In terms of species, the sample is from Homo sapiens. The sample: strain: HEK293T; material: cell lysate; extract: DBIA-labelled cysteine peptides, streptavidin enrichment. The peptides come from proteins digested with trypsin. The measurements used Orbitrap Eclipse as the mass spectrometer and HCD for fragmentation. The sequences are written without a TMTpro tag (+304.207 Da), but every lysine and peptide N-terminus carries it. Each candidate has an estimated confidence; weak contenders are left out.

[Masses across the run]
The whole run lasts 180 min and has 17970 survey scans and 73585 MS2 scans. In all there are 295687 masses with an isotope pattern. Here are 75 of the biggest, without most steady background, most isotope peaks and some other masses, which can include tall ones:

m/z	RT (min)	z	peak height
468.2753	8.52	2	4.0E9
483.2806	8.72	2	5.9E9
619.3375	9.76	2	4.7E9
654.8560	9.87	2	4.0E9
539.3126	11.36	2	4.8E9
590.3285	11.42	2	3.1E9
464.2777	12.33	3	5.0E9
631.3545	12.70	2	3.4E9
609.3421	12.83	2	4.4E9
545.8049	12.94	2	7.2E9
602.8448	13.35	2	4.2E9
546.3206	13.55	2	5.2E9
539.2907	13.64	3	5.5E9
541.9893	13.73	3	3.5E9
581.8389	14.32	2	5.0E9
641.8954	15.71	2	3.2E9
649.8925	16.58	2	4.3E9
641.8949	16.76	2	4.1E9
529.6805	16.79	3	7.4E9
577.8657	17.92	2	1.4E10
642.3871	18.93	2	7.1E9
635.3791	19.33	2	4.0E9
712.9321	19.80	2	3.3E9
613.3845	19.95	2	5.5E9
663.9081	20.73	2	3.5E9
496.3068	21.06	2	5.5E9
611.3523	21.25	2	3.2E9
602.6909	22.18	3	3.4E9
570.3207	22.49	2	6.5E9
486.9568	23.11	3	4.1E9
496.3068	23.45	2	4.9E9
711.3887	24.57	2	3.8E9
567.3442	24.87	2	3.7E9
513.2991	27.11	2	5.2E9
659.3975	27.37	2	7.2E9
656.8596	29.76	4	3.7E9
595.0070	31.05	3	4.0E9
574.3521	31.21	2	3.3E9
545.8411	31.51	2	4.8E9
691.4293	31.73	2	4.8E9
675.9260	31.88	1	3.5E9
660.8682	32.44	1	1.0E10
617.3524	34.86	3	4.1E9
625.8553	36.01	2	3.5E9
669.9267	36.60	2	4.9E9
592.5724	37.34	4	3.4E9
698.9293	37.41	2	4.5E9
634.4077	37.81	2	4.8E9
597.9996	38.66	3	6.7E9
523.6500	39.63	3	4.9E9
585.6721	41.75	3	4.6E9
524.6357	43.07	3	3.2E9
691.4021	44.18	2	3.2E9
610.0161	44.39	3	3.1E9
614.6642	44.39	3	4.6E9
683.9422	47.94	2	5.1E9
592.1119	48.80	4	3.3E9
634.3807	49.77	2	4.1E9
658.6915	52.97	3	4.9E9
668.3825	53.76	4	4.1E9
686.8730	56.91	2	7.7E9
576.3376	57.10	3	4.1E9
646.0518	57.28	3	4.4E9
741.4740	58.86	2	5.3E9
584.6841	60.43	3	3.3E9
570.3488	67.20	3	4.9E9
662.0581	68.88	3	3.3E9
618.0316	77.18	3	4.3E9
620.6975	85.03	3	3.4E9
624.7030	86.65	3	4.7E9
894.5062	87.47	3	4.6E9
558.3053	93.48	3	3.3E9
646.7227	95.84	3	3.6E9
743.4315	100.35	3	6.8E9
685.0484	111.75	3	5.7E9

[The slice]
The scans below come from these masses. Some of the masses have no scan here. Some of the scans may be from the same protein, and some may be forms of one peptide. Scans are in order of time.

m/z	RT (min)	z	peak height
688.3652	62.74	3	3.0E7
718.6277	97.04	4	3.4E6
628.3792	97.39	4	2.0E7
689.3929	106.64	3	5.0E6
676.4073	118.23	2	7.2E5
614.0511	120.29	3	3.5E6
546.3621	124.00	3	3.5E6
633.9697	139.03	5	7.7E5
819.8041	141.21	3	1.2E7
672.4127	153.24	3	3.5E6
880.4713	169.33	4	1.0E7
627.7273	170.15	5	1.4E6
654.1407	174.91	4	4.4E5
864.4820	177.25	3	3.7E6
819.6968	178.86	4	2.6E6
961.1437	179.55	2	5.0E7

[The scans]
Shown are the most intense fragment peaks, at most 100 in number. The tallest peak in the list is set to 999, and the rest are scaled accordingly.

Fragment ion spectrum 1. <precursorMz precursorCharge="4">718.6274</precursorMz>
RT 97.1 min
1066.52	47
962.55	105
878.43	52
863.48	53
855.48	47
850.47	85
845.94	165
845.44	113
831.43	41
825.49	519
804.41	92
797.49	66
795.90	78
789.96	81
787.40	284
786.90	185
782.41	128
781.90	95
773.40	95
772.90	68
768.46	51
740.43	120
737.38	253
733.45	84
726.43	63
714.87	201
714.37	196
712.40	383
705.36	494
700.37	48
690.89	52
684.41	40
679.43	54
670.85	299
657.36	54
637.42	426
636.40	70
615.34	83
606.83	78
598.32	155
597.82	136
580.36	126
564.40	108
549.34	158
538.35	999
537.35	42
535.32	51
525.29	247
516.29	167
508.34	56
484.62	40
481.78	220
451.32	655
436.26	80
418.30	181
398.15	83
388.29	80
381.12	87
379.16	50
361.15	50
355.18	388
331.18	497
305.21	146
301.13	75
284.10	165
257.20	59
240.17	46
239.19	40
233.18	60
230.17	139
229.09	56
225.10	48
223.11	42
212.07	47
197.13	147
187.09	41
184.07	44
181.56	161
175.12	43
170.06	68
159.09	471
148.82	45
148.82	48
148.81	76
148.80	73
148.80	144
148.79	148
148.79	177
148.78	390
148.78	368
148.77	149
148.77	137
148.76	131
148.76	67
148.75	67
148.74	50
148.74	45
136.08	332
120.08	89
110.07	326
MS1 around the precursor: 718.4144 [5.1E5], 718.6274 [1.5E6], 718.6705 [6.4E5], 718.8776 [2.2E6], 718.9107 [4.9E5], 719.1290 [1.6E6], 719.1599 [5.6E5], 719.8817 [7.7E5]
Fragment assignments: 451.32 -> y1 +K | 538.35 -> y2 +S | 637.42 -> y3 +V | 768.46 -> y4 +M | 418.30 -> b1 +L | 549.34 -> b2 +M | 712.40 -> b3 +Y | 825.49 -> b4 +I | 962.55 -> b5 +H | 481.78 -> b5 2+ | 525.29 -> b6 2+ +S | 606.83 -> b7 2+ +Y | 670.85 -> b8 2+ +Q | 714.37 -> b9 2+ +S | 795.90 -> b10 2+ +Y | 845.44 -> b11 2+ +V | 516.29 -> b6-H2O 2+ | 597.82 -> b7-H2O 2+ | 705.36 -> b9-H2O 2+ | 786.90 -> b10-H2O 2+ | 684.41 -> a3 | 797.49 -> a4 | 225.10 -> int HS | 229.09 -> int NN | 301.13 -> int WN | 361.15 -> int SYQ-H2O | 379.16 -> int SYQ | 110.07 -> imm(H) | 136.08 -> imm(Y) | 159.09 -> imm(W) | 305.21 -> intact tag | 598.32 -> b7-H2O 2+ isotope | 714.87 -> b9 2+ isotope | 787.40 -> b10-H2O 2+ isotope | 845.94 -> b11 2+ isotope
Top hit: LMYIHSYQSYVWNNMVSK (99%)
From: Pseudouridylate synthase 7 homolog (PUS7, Q96PZ0)

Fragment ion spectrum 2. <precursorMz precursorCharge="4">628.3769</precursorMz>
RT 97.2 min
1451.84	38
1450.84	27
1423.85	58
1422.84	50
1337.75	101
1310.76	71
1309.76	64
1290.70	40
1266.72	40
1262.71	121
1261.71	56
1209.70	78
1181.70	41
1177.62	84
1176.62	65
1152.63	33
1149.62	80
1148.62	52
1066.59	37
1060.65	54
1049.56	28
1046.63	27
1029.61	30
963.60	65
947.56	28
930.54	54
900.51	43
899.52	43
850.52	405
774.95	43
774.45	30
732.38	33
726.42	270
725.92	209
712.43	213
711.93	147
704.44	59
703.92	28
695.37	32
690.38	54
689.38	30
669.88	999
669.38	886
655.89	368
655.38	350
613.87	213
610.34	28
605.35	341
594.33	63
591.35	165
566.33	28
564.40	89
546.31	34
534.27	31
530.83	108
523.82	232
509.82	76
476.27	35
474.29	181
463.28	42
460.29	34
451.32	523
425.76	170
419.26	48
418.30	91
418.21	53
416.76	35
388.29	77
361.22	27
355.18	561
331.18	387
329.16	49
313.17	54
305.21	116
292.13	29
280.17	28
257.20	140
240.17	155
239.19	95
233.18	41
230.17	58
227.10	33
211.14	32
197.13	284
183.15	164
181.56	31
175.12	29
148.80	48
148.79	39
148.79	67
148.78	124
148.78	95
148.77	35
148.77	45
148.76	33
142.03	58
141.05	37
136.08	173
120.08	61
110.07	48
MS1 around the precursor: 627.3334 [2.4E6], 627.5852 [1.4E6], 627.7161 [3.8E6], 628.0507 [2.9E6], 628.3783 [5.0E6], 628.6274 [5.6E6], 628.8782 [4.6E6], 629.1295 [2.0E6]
Fragment assignments: 451.32 -> y1 +K | 564.40 -> y2 +I | 418.30 -> b1 +L | 361.22 -> b3 2+ +M[+15.9949]R | 930.54 -> b13 2+ | 305.21 -> intact tag
Top hit: LM[+15.9949]RQLLVINESIESIK (55%)

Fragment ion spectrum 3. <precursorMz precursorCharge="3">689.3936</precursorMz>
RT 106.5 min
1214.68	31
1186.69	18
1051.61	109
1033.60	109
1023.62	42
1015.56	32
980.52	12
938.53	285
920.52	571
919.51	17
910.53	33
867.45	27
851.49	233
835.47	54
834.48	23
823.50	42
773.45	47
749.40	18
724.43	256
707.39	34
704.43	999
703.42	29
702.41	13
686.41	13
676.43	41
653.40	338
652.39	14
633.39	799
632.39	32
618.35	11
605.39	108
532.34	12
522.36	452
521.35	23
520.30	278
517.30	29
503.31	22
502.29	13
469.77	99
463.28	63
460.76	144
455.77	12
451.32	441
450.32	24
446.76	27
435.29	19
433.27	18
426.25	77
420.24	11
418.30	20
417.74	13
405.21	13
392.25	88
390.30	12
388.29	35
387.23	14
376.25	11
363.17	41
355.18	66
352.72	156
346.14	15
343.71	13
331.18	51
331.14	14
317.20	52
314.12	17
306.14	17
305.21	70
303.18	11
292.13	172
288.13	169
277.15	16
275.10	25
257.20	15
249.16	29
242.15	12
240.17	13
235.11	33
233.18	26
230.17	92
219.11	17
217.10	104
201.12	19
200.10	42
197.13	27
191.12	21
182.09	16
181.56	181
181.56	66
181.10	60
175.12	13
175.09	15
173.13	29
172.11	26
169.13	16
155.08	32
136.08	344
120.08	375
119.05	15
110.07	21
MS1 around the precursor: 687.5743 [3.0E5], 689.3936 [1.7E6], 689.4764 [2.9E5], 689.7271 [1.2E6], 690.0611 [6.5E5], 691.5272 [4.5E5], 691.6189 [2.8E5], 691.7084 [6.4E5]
Fragment assignments: 451.32 -> y1 +K | 522.36 -> y2 +A | 653.40 -> y3 +M | 724.43 -> y4 +A | 1015.56 -> y6 +YQ | 392.25 -> b1 +S | 463.28 -> b2 +A | 520.30 -> b3 +G | 633.39 -> b4 +L | 704.43 -> b5 +A | 851.49 -> b6 +F | 938.53 -> b7 +S | 1051.61 -> b8 +L | 1214.68 -> b9 +Y | 835.47 -> y5-NH3 | 502.29 -> b3-H2O | 686.41 -> b5-H2O | 920.52 -> b7-H2O | 1033.60 -> b8-H2O | 435.29 -> a2 | 605.39 -> a4 | 676.43 -> a5 | 823.50 -> a6 | 910.53 -> a7 | 1023.62 -> a8 | 1186.69 -> a9 | 172.11 -> int QA-CO | 173.13 -> int SL-CO | 191.12 -> int AF-CO | 200.10 -> int QA | 201.12 -> int SL | 217.10 -> int FS-H2O | 219.11 -> int AF | 235.11 -> int FS | 242.15 -> int AGL | 249.16 -> int LY-CO | 277.15 -> int LY | 288.13 -> int AFS-H2O | 292.13 -> int YQ | 306.14 -> int AFS | 331.14 -> int QAM | 363.17 -> int YQA | 405.21 -> int LYQ | 120.08 -> imm(F) | 136.08 -> imm(Y) | 305.21 -> intact tag
Top hit: SAGLAFSLYQAMAK (99%)
From: Serpin H1 (SERPINH1, P50454)

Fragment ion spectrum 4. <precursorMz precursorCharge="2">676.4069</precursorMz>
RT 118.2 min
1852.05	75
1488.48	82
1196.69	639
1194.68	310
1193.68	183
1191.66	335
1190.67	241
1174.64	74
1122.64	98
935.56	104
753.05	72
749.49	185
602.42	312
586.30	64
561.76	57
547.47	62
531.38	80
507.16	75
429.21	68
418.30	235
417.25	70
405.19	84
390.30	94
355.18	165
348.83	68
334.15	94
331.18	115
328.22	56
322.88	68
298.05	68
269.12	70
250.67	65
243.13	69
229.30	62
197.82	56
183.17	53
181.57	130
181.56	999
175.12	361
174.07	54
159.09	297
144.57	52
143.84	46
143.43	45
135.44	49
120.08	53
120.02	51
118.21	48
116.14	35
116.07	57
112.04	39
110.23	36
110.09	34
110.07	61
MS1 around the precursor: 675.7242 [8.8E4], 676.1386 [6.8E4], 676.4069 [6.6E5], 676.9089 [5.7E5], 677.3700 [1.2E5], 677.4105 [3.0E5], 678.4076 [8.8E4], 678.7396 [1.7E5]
Fragment assignments: 175.12 -> y1 +R | 417.25 -> y3 +LE | 418.30 -> b1 +L | 531.38 -> b2 +I | 602.42 -> b3 +A | 749.49 -> b4 +F | 935.56 -> b5 +W | 586.30 -> y4-NH3 | 390.30 -> a1 | 405.19 -> int AFW | 429.21 -> int WLE | 120.08 -> imm(F) | 159.09 -> imm(W)
Top hit: LIAFWLER (90%)
From: Motile sperm domain-containing protein 2 (MOSPD2, Q8NHP6)

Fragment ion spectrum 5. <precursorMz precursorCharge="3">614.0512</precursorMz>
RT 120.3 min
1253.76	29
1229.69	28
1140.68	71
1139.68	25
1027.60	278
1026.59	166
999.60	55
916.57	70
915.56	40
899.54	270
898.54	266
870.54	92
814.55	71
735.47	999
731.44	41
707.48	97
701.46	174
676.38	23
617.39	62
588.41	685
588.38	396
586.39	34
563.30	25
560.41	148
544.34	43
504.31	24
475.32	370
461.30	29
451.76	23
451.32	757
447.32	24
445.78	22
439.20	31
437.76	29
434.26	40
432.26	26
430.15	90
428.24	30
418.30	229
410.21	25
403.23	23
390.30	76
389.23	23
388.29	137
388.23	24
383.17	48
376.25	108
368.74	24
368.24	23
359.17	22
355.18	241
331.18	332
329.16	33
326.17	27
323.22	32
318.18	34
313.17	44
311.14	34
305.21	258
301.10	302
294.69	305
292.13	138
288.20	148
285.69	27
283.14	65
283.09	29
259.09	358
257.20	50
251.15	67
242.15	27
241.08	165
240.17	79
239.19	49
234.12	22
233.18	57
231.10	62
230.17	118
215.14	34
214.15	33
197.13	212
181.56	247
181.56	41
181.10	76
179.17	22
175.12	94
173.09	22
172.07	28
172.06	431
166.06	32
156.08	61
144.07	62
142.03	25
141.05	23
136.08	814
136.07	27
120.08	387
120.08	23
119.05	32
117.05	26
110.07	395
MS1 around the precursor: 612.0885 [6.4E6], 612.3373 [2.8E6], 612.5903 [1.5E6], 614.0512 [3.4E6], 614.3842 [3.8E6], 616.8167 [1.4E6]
Fragment assignments: 451.32 -> y1 +K | 588.38 -> y2 +H | 294.69 -> y2 2+ | 701.46 -> y3 +L | 814.55 -> y4 +L | 418.30 -> b1 +L | 475.32 -> b2 +G | 588.41 -> b3 +L | 735.47 -> b4 +F | 898.54 -> b5 +Y | 1026.59 -> b6 +Q | 1139.68 -> b7 +L | 390.30 -> a1 | 447.32 -> a2 | 560.41 -> a3 | 707.48 -> a4 | 870.54 -> a5 | 214.15 -> int QL-CO | 242.15 -> int QL | 251.15 -> int LH | 283.14 -> int FY-CO | 292.13 -> int YQ | 311.14 -> int FY | 318.18 -> int GLF | 439.20 -> int FYQ | 110.07 -> imm(H) | 120.08 -> imm(F) | 136.08 -> imm(Y) | 305.21 -> intact tag | 899.54 -> b5 isotope
Top hit: LGLFYQLLHK (99%)
From: 2-hydroxyacyl-CoA lyase 2 (ILVBL, A1L0T0)

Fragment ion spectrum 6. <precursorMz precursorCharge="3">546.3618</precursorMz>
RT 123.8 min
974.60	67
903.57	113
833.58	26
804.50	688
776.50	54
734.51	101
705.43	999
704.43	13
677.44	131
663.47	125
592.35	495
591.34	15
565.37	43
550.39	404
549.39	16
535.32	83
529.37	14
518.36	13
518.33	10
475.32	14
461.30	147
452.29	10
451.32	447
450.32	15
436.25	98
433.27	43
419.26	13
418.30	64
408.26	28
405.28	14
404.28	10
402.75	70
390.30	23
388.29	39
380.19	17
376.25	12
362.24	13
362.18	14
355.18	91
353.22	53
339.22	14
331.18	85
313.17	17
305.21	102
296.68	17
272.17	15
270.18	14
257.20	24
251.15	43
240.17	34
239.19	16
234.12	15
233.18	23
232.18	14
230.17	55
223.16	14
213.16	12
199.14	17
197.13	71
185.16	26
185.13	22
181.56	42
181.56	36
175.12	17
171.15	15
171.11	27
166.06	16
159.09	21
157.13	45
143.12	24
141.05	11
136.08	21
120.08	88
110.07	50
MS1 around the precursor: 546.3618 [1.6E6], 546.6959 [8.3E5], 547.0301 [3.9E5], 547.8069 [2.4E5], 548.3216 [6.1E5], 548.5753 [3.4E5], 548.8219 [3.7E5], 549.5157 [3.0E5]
Fragment assignments: 451.32 -> y1 +K | 550.39 -> y2 +V | 663.47 -> y3 +I | 734.51 -> y4 +A | 833.58 -> y5 +V | 436.25 -> b1 +M | 535.32 -> b2 +V | 592.35 -> b3 +G | 705.43 -> b4 +L | 804.50 -> b5 +V | 903.57 -> b6 +V | 974.60 -> b7 +A | 408.26 -> a1 | 677.44 -> a4 | 776.50 -> a5 | 143.12 -> int GL-CO | 157.13 -> int AI-CO | 171.11 -> int GL | 171.15 -> int VV-CO | 185.13 -> int AI | 185.16 -> int LV-CO | 199.14 -> int VV | 213.16 -> int LV | 270.18 -> int VGL | 305.21 -> intact tag
Top hit: MVGLVVAIVK (99%)
From: Pseudouridylate synthase 1 homolog (PUS1, Q9Y606)

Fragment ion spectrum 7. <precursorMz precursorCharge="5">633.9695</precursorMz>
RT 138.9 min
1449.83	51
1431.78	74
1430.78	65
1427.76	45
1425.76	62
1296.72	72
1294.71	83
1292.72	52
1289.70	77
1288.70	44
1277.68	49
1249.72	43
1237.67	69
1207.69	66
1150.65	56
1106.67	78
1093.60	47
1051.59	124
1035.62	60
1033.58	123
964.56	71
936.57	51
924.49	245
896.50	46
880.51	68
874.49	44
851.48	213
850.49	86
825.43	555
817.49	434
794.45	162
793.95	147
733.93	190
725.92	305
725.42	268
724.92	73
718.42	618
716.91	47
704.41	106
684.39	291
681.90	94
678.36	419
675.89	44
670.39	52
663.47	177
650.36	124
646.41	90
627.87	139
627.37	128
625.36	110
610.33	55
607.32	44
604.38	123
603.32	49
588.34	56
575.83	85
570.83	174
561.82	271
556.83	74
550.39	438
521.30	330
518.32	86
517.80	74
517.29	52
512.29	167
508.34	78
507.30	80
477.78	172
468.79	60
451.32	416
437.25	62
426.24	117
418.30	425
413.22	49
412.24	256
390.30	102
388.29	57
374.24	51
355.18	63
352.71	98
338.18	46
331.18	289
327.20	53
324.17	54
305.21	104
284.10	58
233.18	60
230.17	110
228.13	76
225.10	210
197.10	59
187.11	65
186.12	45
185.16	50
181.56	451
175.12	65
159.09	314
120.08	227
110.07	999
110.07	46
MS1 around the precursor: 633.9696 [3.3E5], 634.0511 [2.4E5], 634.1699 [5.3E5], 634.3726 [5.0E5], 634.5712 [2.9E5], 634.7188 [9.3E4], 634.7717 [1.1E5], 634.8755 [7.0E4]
Fragment assignments: 175.12 -> y1 +R | 603.32 -> y5 | 1035.62 -> y6 +K | 518.32 -> y6 2+ | 1150.65 -> y7 +D | 575.83 -> y7 2+ | 1249.72 -> y8 +V | 625.36 -> y8 2+ | 681.90 -> y9 2+ +L | 1449.83 -> y10 +S | 725.42 -> y10 2+ | 793.95 -> y11 2+ +H | 850.49 -> y12 2+ +L | 418.30 -> b1 +I | 604.38 -> b2 +W | 718.42 -> b3 +N | 817.49 -> b4 +V | 477.78 -> b5 2+ +H | 521.30 -> b6 2+ +S | 570.83 -> b7 2+ +V | 627.37 -> b8 2+ +L | 684.39 -> b9 2+ +N | 733.93 -> b10 2+ +V | 716.91 -> y10-NH3 2+ | 512.29 -> b6-H2O 2+ | 561.82 -> b7-H2O 2+ | 724.92 -> b10-H2O 2+ | 390.30 -> a1 | 187.11 -> int SV | 197.10 -> int HS-CO | 225.10 -> int HS | 228.13 -> int LN | 324.17 -> int VHS | 327.20 -> int VLN | 338.18 -> int LHS | 437.25 -> int HSVL | 110.07 -> imm(H) | 159.09 -> imm(W) | 305.21 -> intact tag | 627.87 -> b8 2+ isotope | 725.92 -> y10 2+ isotope | 794.45 -> y11 2+ isotope
Top hit: IWNVHSVLNVLHSLVDKSNINR (99%)
From: Eukaryotic translation initiation factor 3 subunit L (EIF3L, Q9Y262)

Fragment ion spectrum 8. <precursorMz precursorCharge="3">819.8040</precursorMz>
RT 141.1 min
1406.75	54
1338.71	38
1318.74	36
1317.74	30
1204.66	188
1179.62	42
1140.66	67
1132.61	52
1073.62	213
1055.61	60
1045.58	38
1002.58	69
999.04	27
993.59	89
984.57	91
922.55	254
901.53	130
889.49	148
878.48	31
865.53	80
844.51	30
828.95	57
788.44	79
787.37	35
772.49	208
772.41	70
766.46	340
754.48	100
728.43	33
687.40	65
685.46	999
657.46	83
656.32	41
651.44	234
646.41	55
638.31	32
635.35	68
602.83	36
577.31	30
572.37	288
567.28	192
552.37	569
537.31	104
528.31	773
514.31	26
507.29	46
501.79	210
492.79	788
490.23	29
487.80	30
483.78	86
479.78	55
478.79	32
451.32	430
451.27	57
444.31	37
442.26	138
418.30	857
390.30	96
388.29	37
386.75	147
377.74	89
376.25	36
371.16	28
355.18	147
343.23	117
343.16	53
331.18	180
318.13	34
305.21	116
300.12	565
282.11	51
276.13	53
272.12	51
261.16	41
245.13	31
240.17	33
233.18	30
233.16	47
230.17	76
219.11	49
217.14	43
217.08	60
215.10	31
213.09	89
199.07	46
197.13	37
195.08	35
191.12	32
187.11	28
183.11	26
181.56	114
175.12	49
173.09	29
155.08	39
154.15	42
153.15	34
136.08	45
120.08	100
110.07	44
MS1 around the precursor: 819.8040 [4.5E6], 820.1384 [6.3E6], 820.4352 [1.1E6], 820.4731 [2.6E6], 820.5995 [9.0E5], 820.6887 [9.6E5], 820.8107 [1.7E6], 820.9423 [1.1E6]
Fragment assignments: 451.32 -> y1 +K | 552.37 -> y2 +T | 651.44 -> y3 +V | 766.46 -> y4 +D | 865.53 -> y5 +V | 922.55 -> y6 +G | 993.59 -> y7 +A | 1140.66 -> y8 +F | 418.30 -> b1 +L | 572.37 -> b3 +PG | 685.46 -> b4 +I | 772.49 -> b5 +S | 901.53 -> b6 +E | 1002.58 -> b7 +T | 1073.62 -> b8 +A | 1204.66 -> b9 +M | 1317.74 -> b10 +I | 754.48 -> b5-H2O | 984.57 -> b7-H2O | 1055.61 -> b8-H2O | 390.30 -> a1 | 657.46 -> a4 | 155.08 -> int PG | 173.09 -> int TA | 187.11 -> int VD-CO | 191.12 -> int FA-CO | 199.07 -> int SE-H2O | 215.10 -> int VD | 217.08 -> int SE | 217.14 -> int MI-CO | 219.11 -> int FA | 233.16 -> int IF-CO | 245.13 -> int MI | 261.16 -> int IF | 272.12 -> int GVD | 276.13 -> int FAG | 300.12 -> int SET-H2O | 318.13 -> int SET | 343.16 -> int AGVD | 120.08 -> imm(F) | 305.21 -> intact tag | 1318.74 -> b10 isotope
Top hit: LPGISETAMIFAGVDVTK (99%)
From: Succinate dehydrogenase [ubiquinone] flavoprotein subunit, mitochondrial (SDHA, P31040)

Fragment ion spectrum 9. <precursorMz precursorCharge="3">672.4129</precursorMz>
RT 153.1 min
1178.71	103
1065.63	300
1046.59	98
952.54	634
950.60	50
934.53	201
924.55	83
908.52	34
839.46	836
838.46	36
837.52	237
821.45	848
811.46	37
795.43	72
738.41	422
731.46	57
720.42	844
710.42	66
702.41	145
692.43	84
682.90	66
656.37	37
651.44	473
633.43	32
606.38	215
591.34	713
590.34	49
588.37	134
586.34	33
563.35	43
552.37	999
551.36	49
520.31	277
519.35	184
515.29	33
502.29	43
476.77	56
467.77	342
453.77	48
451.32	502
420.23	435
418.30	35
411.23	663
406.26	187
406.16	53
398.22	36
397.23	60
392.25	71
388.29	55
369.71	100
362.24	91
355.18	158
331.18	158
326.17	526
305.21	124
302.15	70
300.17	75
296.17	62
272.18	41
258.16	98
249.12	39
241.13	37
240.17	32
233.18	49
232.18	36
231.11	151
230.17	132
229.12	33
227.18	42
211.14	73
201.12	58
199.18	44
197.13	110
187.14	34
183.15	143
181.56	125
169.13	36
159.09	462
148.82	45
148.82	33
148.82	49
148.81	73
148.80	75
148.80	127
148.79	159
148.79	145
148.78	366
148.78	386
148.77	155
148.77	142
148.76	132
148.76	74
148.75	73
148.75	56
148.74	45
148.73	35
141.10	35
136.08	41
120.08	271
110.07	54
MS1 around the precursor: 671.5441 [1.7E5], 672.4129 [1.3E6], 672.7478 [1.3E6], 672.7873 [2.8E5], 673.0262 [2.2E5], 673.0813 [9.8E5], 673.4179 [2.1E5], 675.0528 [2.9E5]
Fragment assignments: 451.32 -> y1 +K | 552.37 -> y2 +T | 651.44 -> y3 +V | 837.52 -> y4 +W | 950.60 -> y5 +L | 392.25 -> b1 +S | 520.31 -> b2 +Q | 591.34 -> b3 +A | 738.41 -> b4 +F | 839.46 -> b5 +T | 952.54 -> b6 +L | 1065.63 -> b7 +L | 1178.71 -> b8 +L | 633.43 -> y3-H2O | 502.29 -> b2-H2O | 821.45 -> b5-H2O | 934.53 -> b6-H2O | 563.35 -> a3 | 710.42 -> a4 | 811.46 -> a5 | 924.55 -> a6 | 199.18 -> int LL-CO | 201.12 -> int VT | 227.18 -> int LL | 231.11 -> int FT-H2O | 249.12 -> int FT | 272.18 -> int LW-CO | 300.17 -> int LW | 120.08 -> imm(F) | 159.09 -> imm(W) | 305.21 -> intact tag
Top hit: SQAFTLLLWVTK (99%)
From: MMS19 nucleotide excision repair protein homolog (MMS19, Q96T76)

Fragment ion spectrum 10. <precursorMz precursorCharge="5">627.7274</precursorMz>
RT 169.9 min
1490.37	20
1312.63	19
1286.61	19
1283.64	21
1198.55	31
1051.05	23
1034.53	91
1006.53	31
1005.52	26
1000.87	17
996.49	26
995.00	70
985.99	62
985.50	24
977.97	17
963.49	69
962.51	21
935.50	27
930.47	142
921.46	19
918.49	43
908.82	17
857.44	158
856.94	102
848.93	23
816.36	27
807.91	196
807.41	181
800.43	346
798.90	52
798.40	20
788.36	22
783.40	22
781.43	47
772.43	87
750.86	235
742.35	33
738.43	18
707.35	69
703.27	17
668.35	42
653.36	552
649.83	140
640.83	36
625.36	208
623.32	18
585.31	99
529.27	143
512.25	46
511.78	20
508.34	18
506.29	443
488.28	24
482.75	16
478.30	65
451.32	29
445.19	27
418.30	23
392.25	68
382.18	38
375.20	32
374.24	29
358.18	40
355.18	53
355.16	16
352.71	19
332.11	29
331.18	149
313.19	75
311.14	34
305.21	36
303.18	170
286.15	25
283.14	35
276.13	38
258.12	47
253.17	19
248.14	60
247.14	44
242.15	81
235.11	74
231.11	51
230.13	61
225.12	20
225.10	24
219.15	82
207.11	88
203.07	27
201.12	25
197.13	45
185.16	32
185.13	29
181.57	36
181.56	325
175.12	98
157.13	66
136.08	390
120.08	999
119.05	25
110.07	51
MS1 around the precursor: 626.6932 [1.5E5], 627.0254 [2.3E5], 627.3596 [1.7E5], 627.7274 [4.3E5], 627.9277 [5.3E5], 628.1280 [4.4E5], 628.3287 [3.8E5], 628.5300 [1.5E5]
Fragment assignments: 175.12 -> y1 +R | 303.18 -> y2 +Q | 529.27 -> y4 +PE | 511.78 -> y8 2+ | 585.31 -> y9 2+ +F | 649.83 -> y10 2+ +E | 707.35 -> y11 2+ +D | 750.86 -> y12 2+ +S | 807.41 -> y13 2+ +L | 856.94 -> y14 2+ +V | 930.47 -> y15 2+ +F | 1051.05 -> y17 2+ +IQ | 392.25 -> b1 +S | 506.29 -> b2 +N | 653.36 -> b3 +F | 800.43 -> b4 +F | 963.49 -> b5 +Y | 1034.53 -> b6 +A | 286.15 -> y2-NH3 | 512.25 -> y4-NH3 | 668.35 -> y5-NH3 | 781.43 -> y6-NH3 | 918.49 -> y7-NH3 | 1005.52 -> y8-NH3 | 640.83 -> y10-H2O 2+ | 742.35 -> y12-NH3 2+ | 798.40 -> y13-H2O 2+ | 798.90 -> y13-NH3 2+ | 921.46 -> y15-H2O 2+ | 985.50 -> y16-H2O 2+ | 985.99 -> y16-NH3 2+ | 488.28 -> b2-H2O | 783.40 -> b4-NH3 | 478.30 -> a2 | 625.36 -> a3 | 772.43 -> a4 | 935.50 -> a5 | 1006.53 -> a6 | 157.13 -> int AI-CO | 185.13 -> int AI | 201.12 -> int LS | 203.07 -> int SD | 207.11 -> int YA-CO | 219.15 -> int FV-CO | 225.10 -> int SH | 235.11 -> int YA | 242.15 -> int IQ | 247.14 -> int FV | 248.14 -> int QF-CO | 276.13 -> int QF | 283.14 -> int FY-CO | 311.14 -> int FY | 313.19 -> int AIQ | 332.11 -> int SDE | 355.16 -> int PEQ | 375.20 -> int QFV | 382.18 -> int FYA | 445.19 -> int LSDE | 110.07 -> imm(H) | 120.08 -> imm(F) | 136.08 -> imm(Y) | 305.21 -> intact tag | 807.91 -> y13 2+ isotope | 857.44 -> y14 2+ isotope
Top hit: SNFFYAIQFVLSDEFSHLRPEQR (99%)
From: Structural maintenance of chromosomes protein 3 (SMC3, Q9UQE7)

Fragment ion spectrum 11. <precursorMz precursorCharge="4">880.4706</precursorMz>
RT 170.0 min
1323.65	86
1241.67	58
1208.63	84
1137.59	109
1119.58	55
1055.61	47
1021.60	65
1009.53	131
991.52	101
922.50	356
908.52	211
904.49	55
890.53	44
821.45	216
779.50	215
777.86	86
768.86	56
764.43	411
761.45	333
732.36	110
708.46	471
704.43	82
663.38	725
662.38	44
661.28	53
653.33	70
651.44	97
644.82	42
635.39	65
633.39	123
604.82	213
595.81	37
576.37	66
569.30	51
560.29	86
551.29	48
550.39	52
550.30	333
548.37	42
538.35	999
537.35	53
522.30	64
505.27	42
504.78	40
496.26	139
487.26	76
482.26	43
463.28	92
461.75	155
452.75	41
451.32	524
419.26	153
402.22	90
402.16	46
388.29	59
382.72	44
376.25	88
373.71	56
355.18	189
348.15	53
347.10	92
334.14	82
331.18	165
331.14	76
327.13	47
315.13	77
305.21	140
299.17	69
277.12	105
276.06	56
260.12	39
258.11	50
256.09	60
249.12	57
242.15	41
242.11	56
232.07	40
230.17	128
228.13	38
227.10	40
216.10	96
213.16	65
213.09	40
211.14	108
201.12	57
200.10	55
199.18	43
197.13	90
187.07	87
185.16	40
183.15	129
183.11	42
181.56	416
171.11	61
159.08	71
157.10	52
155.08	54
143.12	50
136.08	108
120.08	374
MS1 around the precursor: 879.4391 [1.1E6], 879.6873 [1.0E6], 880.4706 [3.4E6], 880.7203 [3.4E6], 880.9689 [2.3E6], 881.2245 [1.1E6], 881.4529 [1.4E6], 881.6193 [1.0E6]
Fragment assignments: -
Top hit: unknown

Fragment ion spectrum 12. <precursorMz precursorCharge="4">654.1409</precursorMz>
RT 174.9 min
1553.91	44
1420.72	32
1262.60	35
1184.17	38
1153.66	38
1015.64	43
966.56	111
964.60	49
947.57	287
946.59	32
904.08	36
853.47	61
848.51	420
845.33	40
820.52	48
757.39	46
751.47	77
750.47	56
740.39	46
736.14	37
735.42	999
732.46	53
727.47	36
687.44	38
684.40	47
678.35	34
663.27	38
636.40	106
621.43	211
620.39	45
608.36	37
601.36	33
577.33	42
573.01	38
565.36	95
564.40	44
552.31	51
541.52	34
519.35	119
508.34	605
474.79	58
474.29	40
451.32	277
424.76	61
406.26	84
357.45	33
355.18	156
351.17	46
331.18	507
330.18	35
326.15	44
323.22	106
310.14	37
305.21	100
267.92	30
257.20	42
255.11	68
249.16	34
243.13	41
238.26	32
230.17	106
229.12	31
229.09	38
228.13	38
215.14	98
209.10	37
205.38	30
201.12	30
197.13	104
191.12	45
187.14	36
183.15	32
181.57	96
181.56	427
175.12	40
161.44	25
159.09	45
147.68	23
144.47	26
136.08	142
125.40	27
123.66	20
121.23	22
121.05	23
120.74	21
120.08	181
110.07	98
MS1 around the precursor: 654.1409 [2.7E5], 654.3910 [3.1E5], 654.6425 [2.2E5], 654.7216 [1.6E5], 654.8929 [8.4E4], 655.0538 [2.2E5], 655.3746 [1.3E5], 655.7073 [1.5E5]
Fragment assignments: 451.32 -> y1 +K | 508.34 -> y2 +G | 621.43 -> y3 +I | 750.47 -> y4 +E | 964.60 -> y6 +TL | 406.26 -> b1 +T | 519.35 -> b2 +I | 620.39 -> b3 +T | 735.42 -> b4 +D | 848.51 -> b5 +I | 947.57 -> b6 +V | 732.46 -> y4-H2O | 946.59 -> y6-H2O | 474.29 -> y6-NH3 2+ | 820.52 -> a5 | 187.14 -> int IT-CO | 197.13 -> int IT-H2O | 201.12 -> int VT | 215.14 -> int IT | 228.13 -> int LN | 229.12 -> int DI | 243.13 -> int LE | 120.08 -> imm(F) | 305.21 -> intact tag
Top hit: TITDIVLNGTAFVTLEIGK (99%)
From: 2,4-dienoyl-CoA reductase [(3E)-enoyl-CoA-producing], mitochondrial (DECR1, Q16698)

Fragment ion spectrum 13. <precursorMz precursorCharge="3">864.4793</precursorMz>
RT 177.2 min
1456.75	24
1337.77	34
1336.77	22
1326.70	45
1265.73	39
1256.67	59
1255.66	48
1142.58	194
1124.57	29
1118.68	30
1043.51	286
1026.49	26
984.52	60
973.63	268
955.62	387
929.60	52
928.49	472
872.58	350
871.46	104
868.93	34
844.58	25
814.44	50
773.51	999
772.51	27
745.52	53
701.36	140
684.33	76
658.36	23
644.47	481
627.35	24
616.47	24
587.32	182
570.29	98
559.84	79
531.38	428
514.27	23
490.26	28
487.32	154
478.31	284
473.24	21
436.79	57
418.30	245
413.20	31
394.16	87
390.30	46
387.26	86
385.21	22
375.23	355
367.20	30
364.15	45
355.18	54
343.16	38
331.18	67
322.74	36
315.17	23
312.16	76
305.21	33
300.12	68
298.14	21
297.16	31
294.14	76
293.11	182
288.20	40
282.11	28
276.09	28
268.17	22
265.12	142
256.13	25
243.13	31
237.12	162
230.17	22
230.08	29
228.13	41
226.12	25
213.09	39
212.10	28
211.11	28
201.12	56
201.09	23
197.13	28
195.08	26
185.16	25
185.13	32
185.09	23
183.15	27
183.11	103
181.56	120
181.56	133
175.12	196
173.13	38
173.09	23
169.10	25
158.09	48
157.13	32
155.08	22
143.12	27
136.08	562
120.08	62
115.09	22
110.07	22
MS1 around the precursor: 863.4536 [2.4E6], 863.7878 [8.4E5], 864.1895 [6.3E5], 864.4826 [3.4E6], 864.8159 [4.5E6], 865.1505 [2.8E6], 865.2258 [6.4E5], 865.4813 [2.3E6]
Fragment assignments: 175.12 -> y1 +R | 288.20 -> y2 +L | 375.23 -> y3 +S | 490.26 -> y4 +D | 587.32 -> y5 +P | 701.36 -> y6 +N | 814.44 -> y7 +I | 871.46 -> y8 +G | 928.49 -> y9 +G | 1043.51 -> y10 +D | 1142.58 -> y11 +V | 1255.66 -> y12 +I | 1326.70 -> y13 +A | 418.30 -> b1 +L | 531.38 -> b2 +L | 644.47 -> b3 +L | 773.51 -> b4 +E | 872.58 -> b5 +V | 973.63 -> b6 +T | 1265.73 -> b8 +YE | 1336.77 -> b9 +A | 158.09 -> y1-NH3 | 473.24 -> y4-NH3 | 237.12 -> y4-NH3 2+ | 570.29 -> y5-NH3 | 684.33 -> y6-NH3 | 1026.49 -> y10-NH3 | 1124.57 -> y11-H2O | 955.62 -> b6-H2O | 1118.68 -> b7-H2O | 390.30 -> a1 | 616.47 -> a3 | 745.52 -> a4 | 844.58 -> a5 | 157.13 -> int AI-CO | 173.09 -> int EA-CO | 173.13 -> int VT-CO | 183.11 -> int VT-H2O | 185.09 -> int PD-CO | 185.13 -> int AI | 201.09 -> int EA | 201.12 -> int VT | 212.10 -> int NP | 213.09 -> int PD | 228.13 -> int IN | 230.08 -> int DGG | 243.13 -> int LE | 265.12 -> int TY | 282.11 -> int PDS-H2O | 293.11 -> int YE | 300.12 -> int PDS | 343.16 -> int DGGI | 364.15 -> int YEA | 385.21 -> int IVDG | 394.16 -> int TYE | 413.20 -> int PDSL | 136.08 -> imm(Y) | 305.21 -> intact tag | 1256.67 -> y12 isotope | 1337.77 -> b9 isotope
Top hit: LLLEVTYEAIVDGGINPDSLR (99%)
From: Fatty acid synthase (FASN, P49327)

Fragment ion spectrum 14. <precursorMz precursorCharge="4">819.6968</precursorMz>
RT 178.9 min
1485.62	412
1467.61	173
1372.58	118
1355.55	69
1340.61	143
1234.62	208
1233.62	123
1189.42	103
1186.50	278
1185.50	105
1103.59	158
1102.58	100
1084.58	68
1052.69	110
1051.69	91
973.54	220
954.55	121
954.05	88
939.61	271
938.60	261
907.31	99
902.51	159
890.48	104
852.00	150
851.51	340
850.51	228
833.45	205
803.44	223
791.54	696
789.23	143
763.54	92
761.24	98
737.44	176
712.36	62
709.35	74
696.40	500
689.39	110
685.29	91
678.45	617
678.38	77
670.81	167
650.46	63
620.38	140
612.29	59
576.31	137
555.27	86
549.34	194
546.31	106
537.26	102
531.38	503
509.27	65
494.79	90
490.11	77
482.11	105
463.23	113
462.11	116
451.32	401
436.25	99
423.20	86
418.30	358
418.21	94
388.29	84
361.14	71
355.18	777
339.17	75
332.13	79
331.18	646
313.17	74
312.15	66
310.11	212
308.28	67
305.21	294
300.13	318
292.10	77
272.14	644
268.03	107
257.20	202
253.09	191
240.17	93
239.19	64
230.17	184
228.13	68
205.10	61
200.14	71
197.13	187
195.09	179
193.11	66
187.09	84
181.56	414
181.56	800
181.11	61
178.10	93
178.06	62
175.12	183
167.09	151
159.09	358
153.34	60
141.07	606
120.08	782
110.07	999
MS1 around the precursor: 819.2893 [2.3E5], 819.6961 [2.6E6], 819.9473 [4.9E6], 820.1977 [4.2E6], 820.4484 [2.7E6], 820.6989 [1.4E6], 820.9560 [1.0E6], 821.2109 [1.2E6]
Fragment assignments: 175.12 -> y1 +R | 463.23 -> y4 +SSN | 576.31 -> y5 +L | 689.39 -> y6 +L | 803.44 -> y7 +N | 902.51 -> y8 +V | 973.54 -> y9 +A | 1102.58 -> y10 +E | 1233.62 -> y11 +M | 418.30 -> b1 +L | 531.38 -> b2 +L | 678.45 -> b3 +F | 791.54 -> b4 +I | 938.60 -> b5 +F | 1051.69 -> b6 +L | 737.44 -> b10 2+ | 272.14 -> y2-NH3 | 1084.58 -> y10-H2O | 650.46 -> a3 | 763.54 -> a4 | 310.11 -> int GHD | 332.13 -> int MEA | 423.20 -> int LGHD | 110.07 -> imm(H) | 120.08 -> imm(F) | 305.21 -> intact tag | 939.61 -> b5 isotope | 1052.69 -> b6 isotope
Top hit: LLFIFLLGHDIDFGHMEAVNLLSSNR (99%)
From: AP-2 complex subunit alpha-2 (AP2A2, O94973)

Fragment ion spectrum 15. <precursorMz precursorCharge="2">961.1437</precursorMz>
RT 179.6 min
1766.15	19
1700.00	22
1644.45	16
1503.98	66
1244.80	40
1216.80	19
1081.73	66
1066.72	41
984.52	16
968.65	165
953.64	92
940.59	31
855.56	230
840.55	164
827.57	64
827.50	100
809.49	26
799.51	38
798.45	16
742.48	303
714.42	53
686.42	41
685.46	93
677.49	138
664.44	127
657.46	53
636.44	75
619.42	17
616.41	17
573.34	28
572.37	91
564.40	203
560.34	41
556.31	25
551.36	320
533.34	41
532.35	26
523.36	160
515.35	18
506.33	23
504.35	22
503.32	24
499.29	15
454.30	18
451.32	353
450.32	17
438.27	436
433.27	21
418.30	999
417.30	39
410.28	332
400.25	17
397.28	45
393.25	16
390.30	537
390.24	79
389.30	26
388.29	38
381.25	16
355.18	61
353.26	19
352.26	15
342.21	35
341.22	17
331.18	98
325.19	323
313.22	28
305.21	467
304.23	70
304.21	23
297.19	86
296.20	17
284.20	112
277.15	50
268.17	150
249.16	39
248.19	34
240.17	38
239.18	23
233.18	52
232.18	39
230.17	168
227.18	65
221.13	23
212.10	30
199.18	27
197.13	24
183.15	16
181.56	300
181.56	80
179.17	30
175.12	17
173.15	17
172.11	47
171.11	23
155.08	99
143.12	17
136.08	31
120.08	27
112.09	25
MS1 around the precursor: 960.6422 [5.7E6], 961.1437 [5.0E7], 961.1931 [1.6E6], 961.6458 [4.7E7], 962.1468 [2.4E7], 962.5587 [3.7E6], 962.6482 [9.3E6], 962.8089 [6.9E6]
Fragment assignments: 451.32 -> y1 +K | 564.40 -> y2 +L | 677.49 -> y3 +L | 840.55 -> y4 +Y | 953.64 -> y5 +I | 1066.72 -> y6 +I | 1503.98 -> y11 | 418.30 -> b1 +L | 515.35 -> b2 +P | 572.37 -> b3 +G | 685.46 -> b4 +L | 742.48 -> b5 +G | 855.56 -> b6 +I | 968.65 -> b7 +I | 1081.73 -> b8 +I | 1244.80 -> b9 +Y | 390.30 -> a1 | 657.46 -> a4 | 827.57 -> a6 | 1216.80 -> a9 | 143.12 -> int GL-CO | 155.08 -> int PG | 171.11 -> int GL | 199.18 -> int II-CO | 227.18 -> int II | 249.16 -> int IY-CO | 268.17 -> int PGL | 277.15 -> int IY | 284.20 -> int LGI | 325.19 -> int PGLG | 341.22 -> int GLGI | 390.24 -> int IIY | 397.28 -> int LGII | 438.27 -> int PGLGI | 503.32 -> int IIIY | 551.36 -> int PGLGII | 136.08 -> imm(Y) | 305.21 -> intact tag
Top hit: LPGLGIIIYLLK (99%)
From: Nuclear pore complex protein Nup205 (NUP205, Q92621)

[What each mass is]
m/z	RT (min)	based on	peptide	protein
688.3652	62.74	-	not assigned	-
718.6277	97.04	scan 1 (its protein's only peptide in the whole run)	LMYIHSYQSYVWNNMVSK	PUS7 (rests on one peptide)
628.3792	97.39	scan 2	LM[+15.9949]RQLLVINESIESIK (uncertain)	-
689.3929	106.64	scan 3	SAGLAFSLYQAMAK	SERPINH1
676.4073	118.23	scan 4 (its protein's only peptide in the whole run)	LIAFWLER	MOSPD2 (rests on one peptide)
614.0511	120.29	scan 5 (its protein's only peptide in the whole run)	LGLFYQLLHK	ILVBL (rests on one peptide)
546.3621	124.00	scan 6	MVGLVVAIVK	PUS1
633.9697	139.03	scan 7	IWNVHSVLNVLHSLVDKSNINR	EIF3L
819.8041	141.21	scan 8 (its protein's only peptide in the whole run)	LPGISETAMIFAGVDVTK	SDHA (rests on one peptide)
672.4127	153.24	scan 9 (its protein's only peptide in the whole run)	SQAFTLLLWVTK	MMS19 (rests on one peptide)
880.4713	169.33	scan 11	not assigned	-
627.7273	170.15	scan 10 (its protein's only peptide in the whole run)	SNFFYAIQFVLSDEFSHLRPEQR	SMC3 (rests on one peptide)
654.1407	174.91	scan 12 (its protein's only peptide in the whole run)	TITDIVLNGTAFVTLEIGK	DECR1 (rests on one peptide)
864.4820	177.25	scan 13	LLLEVTYEAIVDGGINPDSLR	FASN
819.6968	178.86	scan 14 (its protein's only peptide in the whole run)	LLFIFLLGHDIDFGHMEAVNLLSSNR	AP2A2 (rests on one peptide)
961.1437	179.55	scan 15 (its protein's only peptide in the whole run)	LPGLGIIIYLLK	NUP205 (rests on one peptide)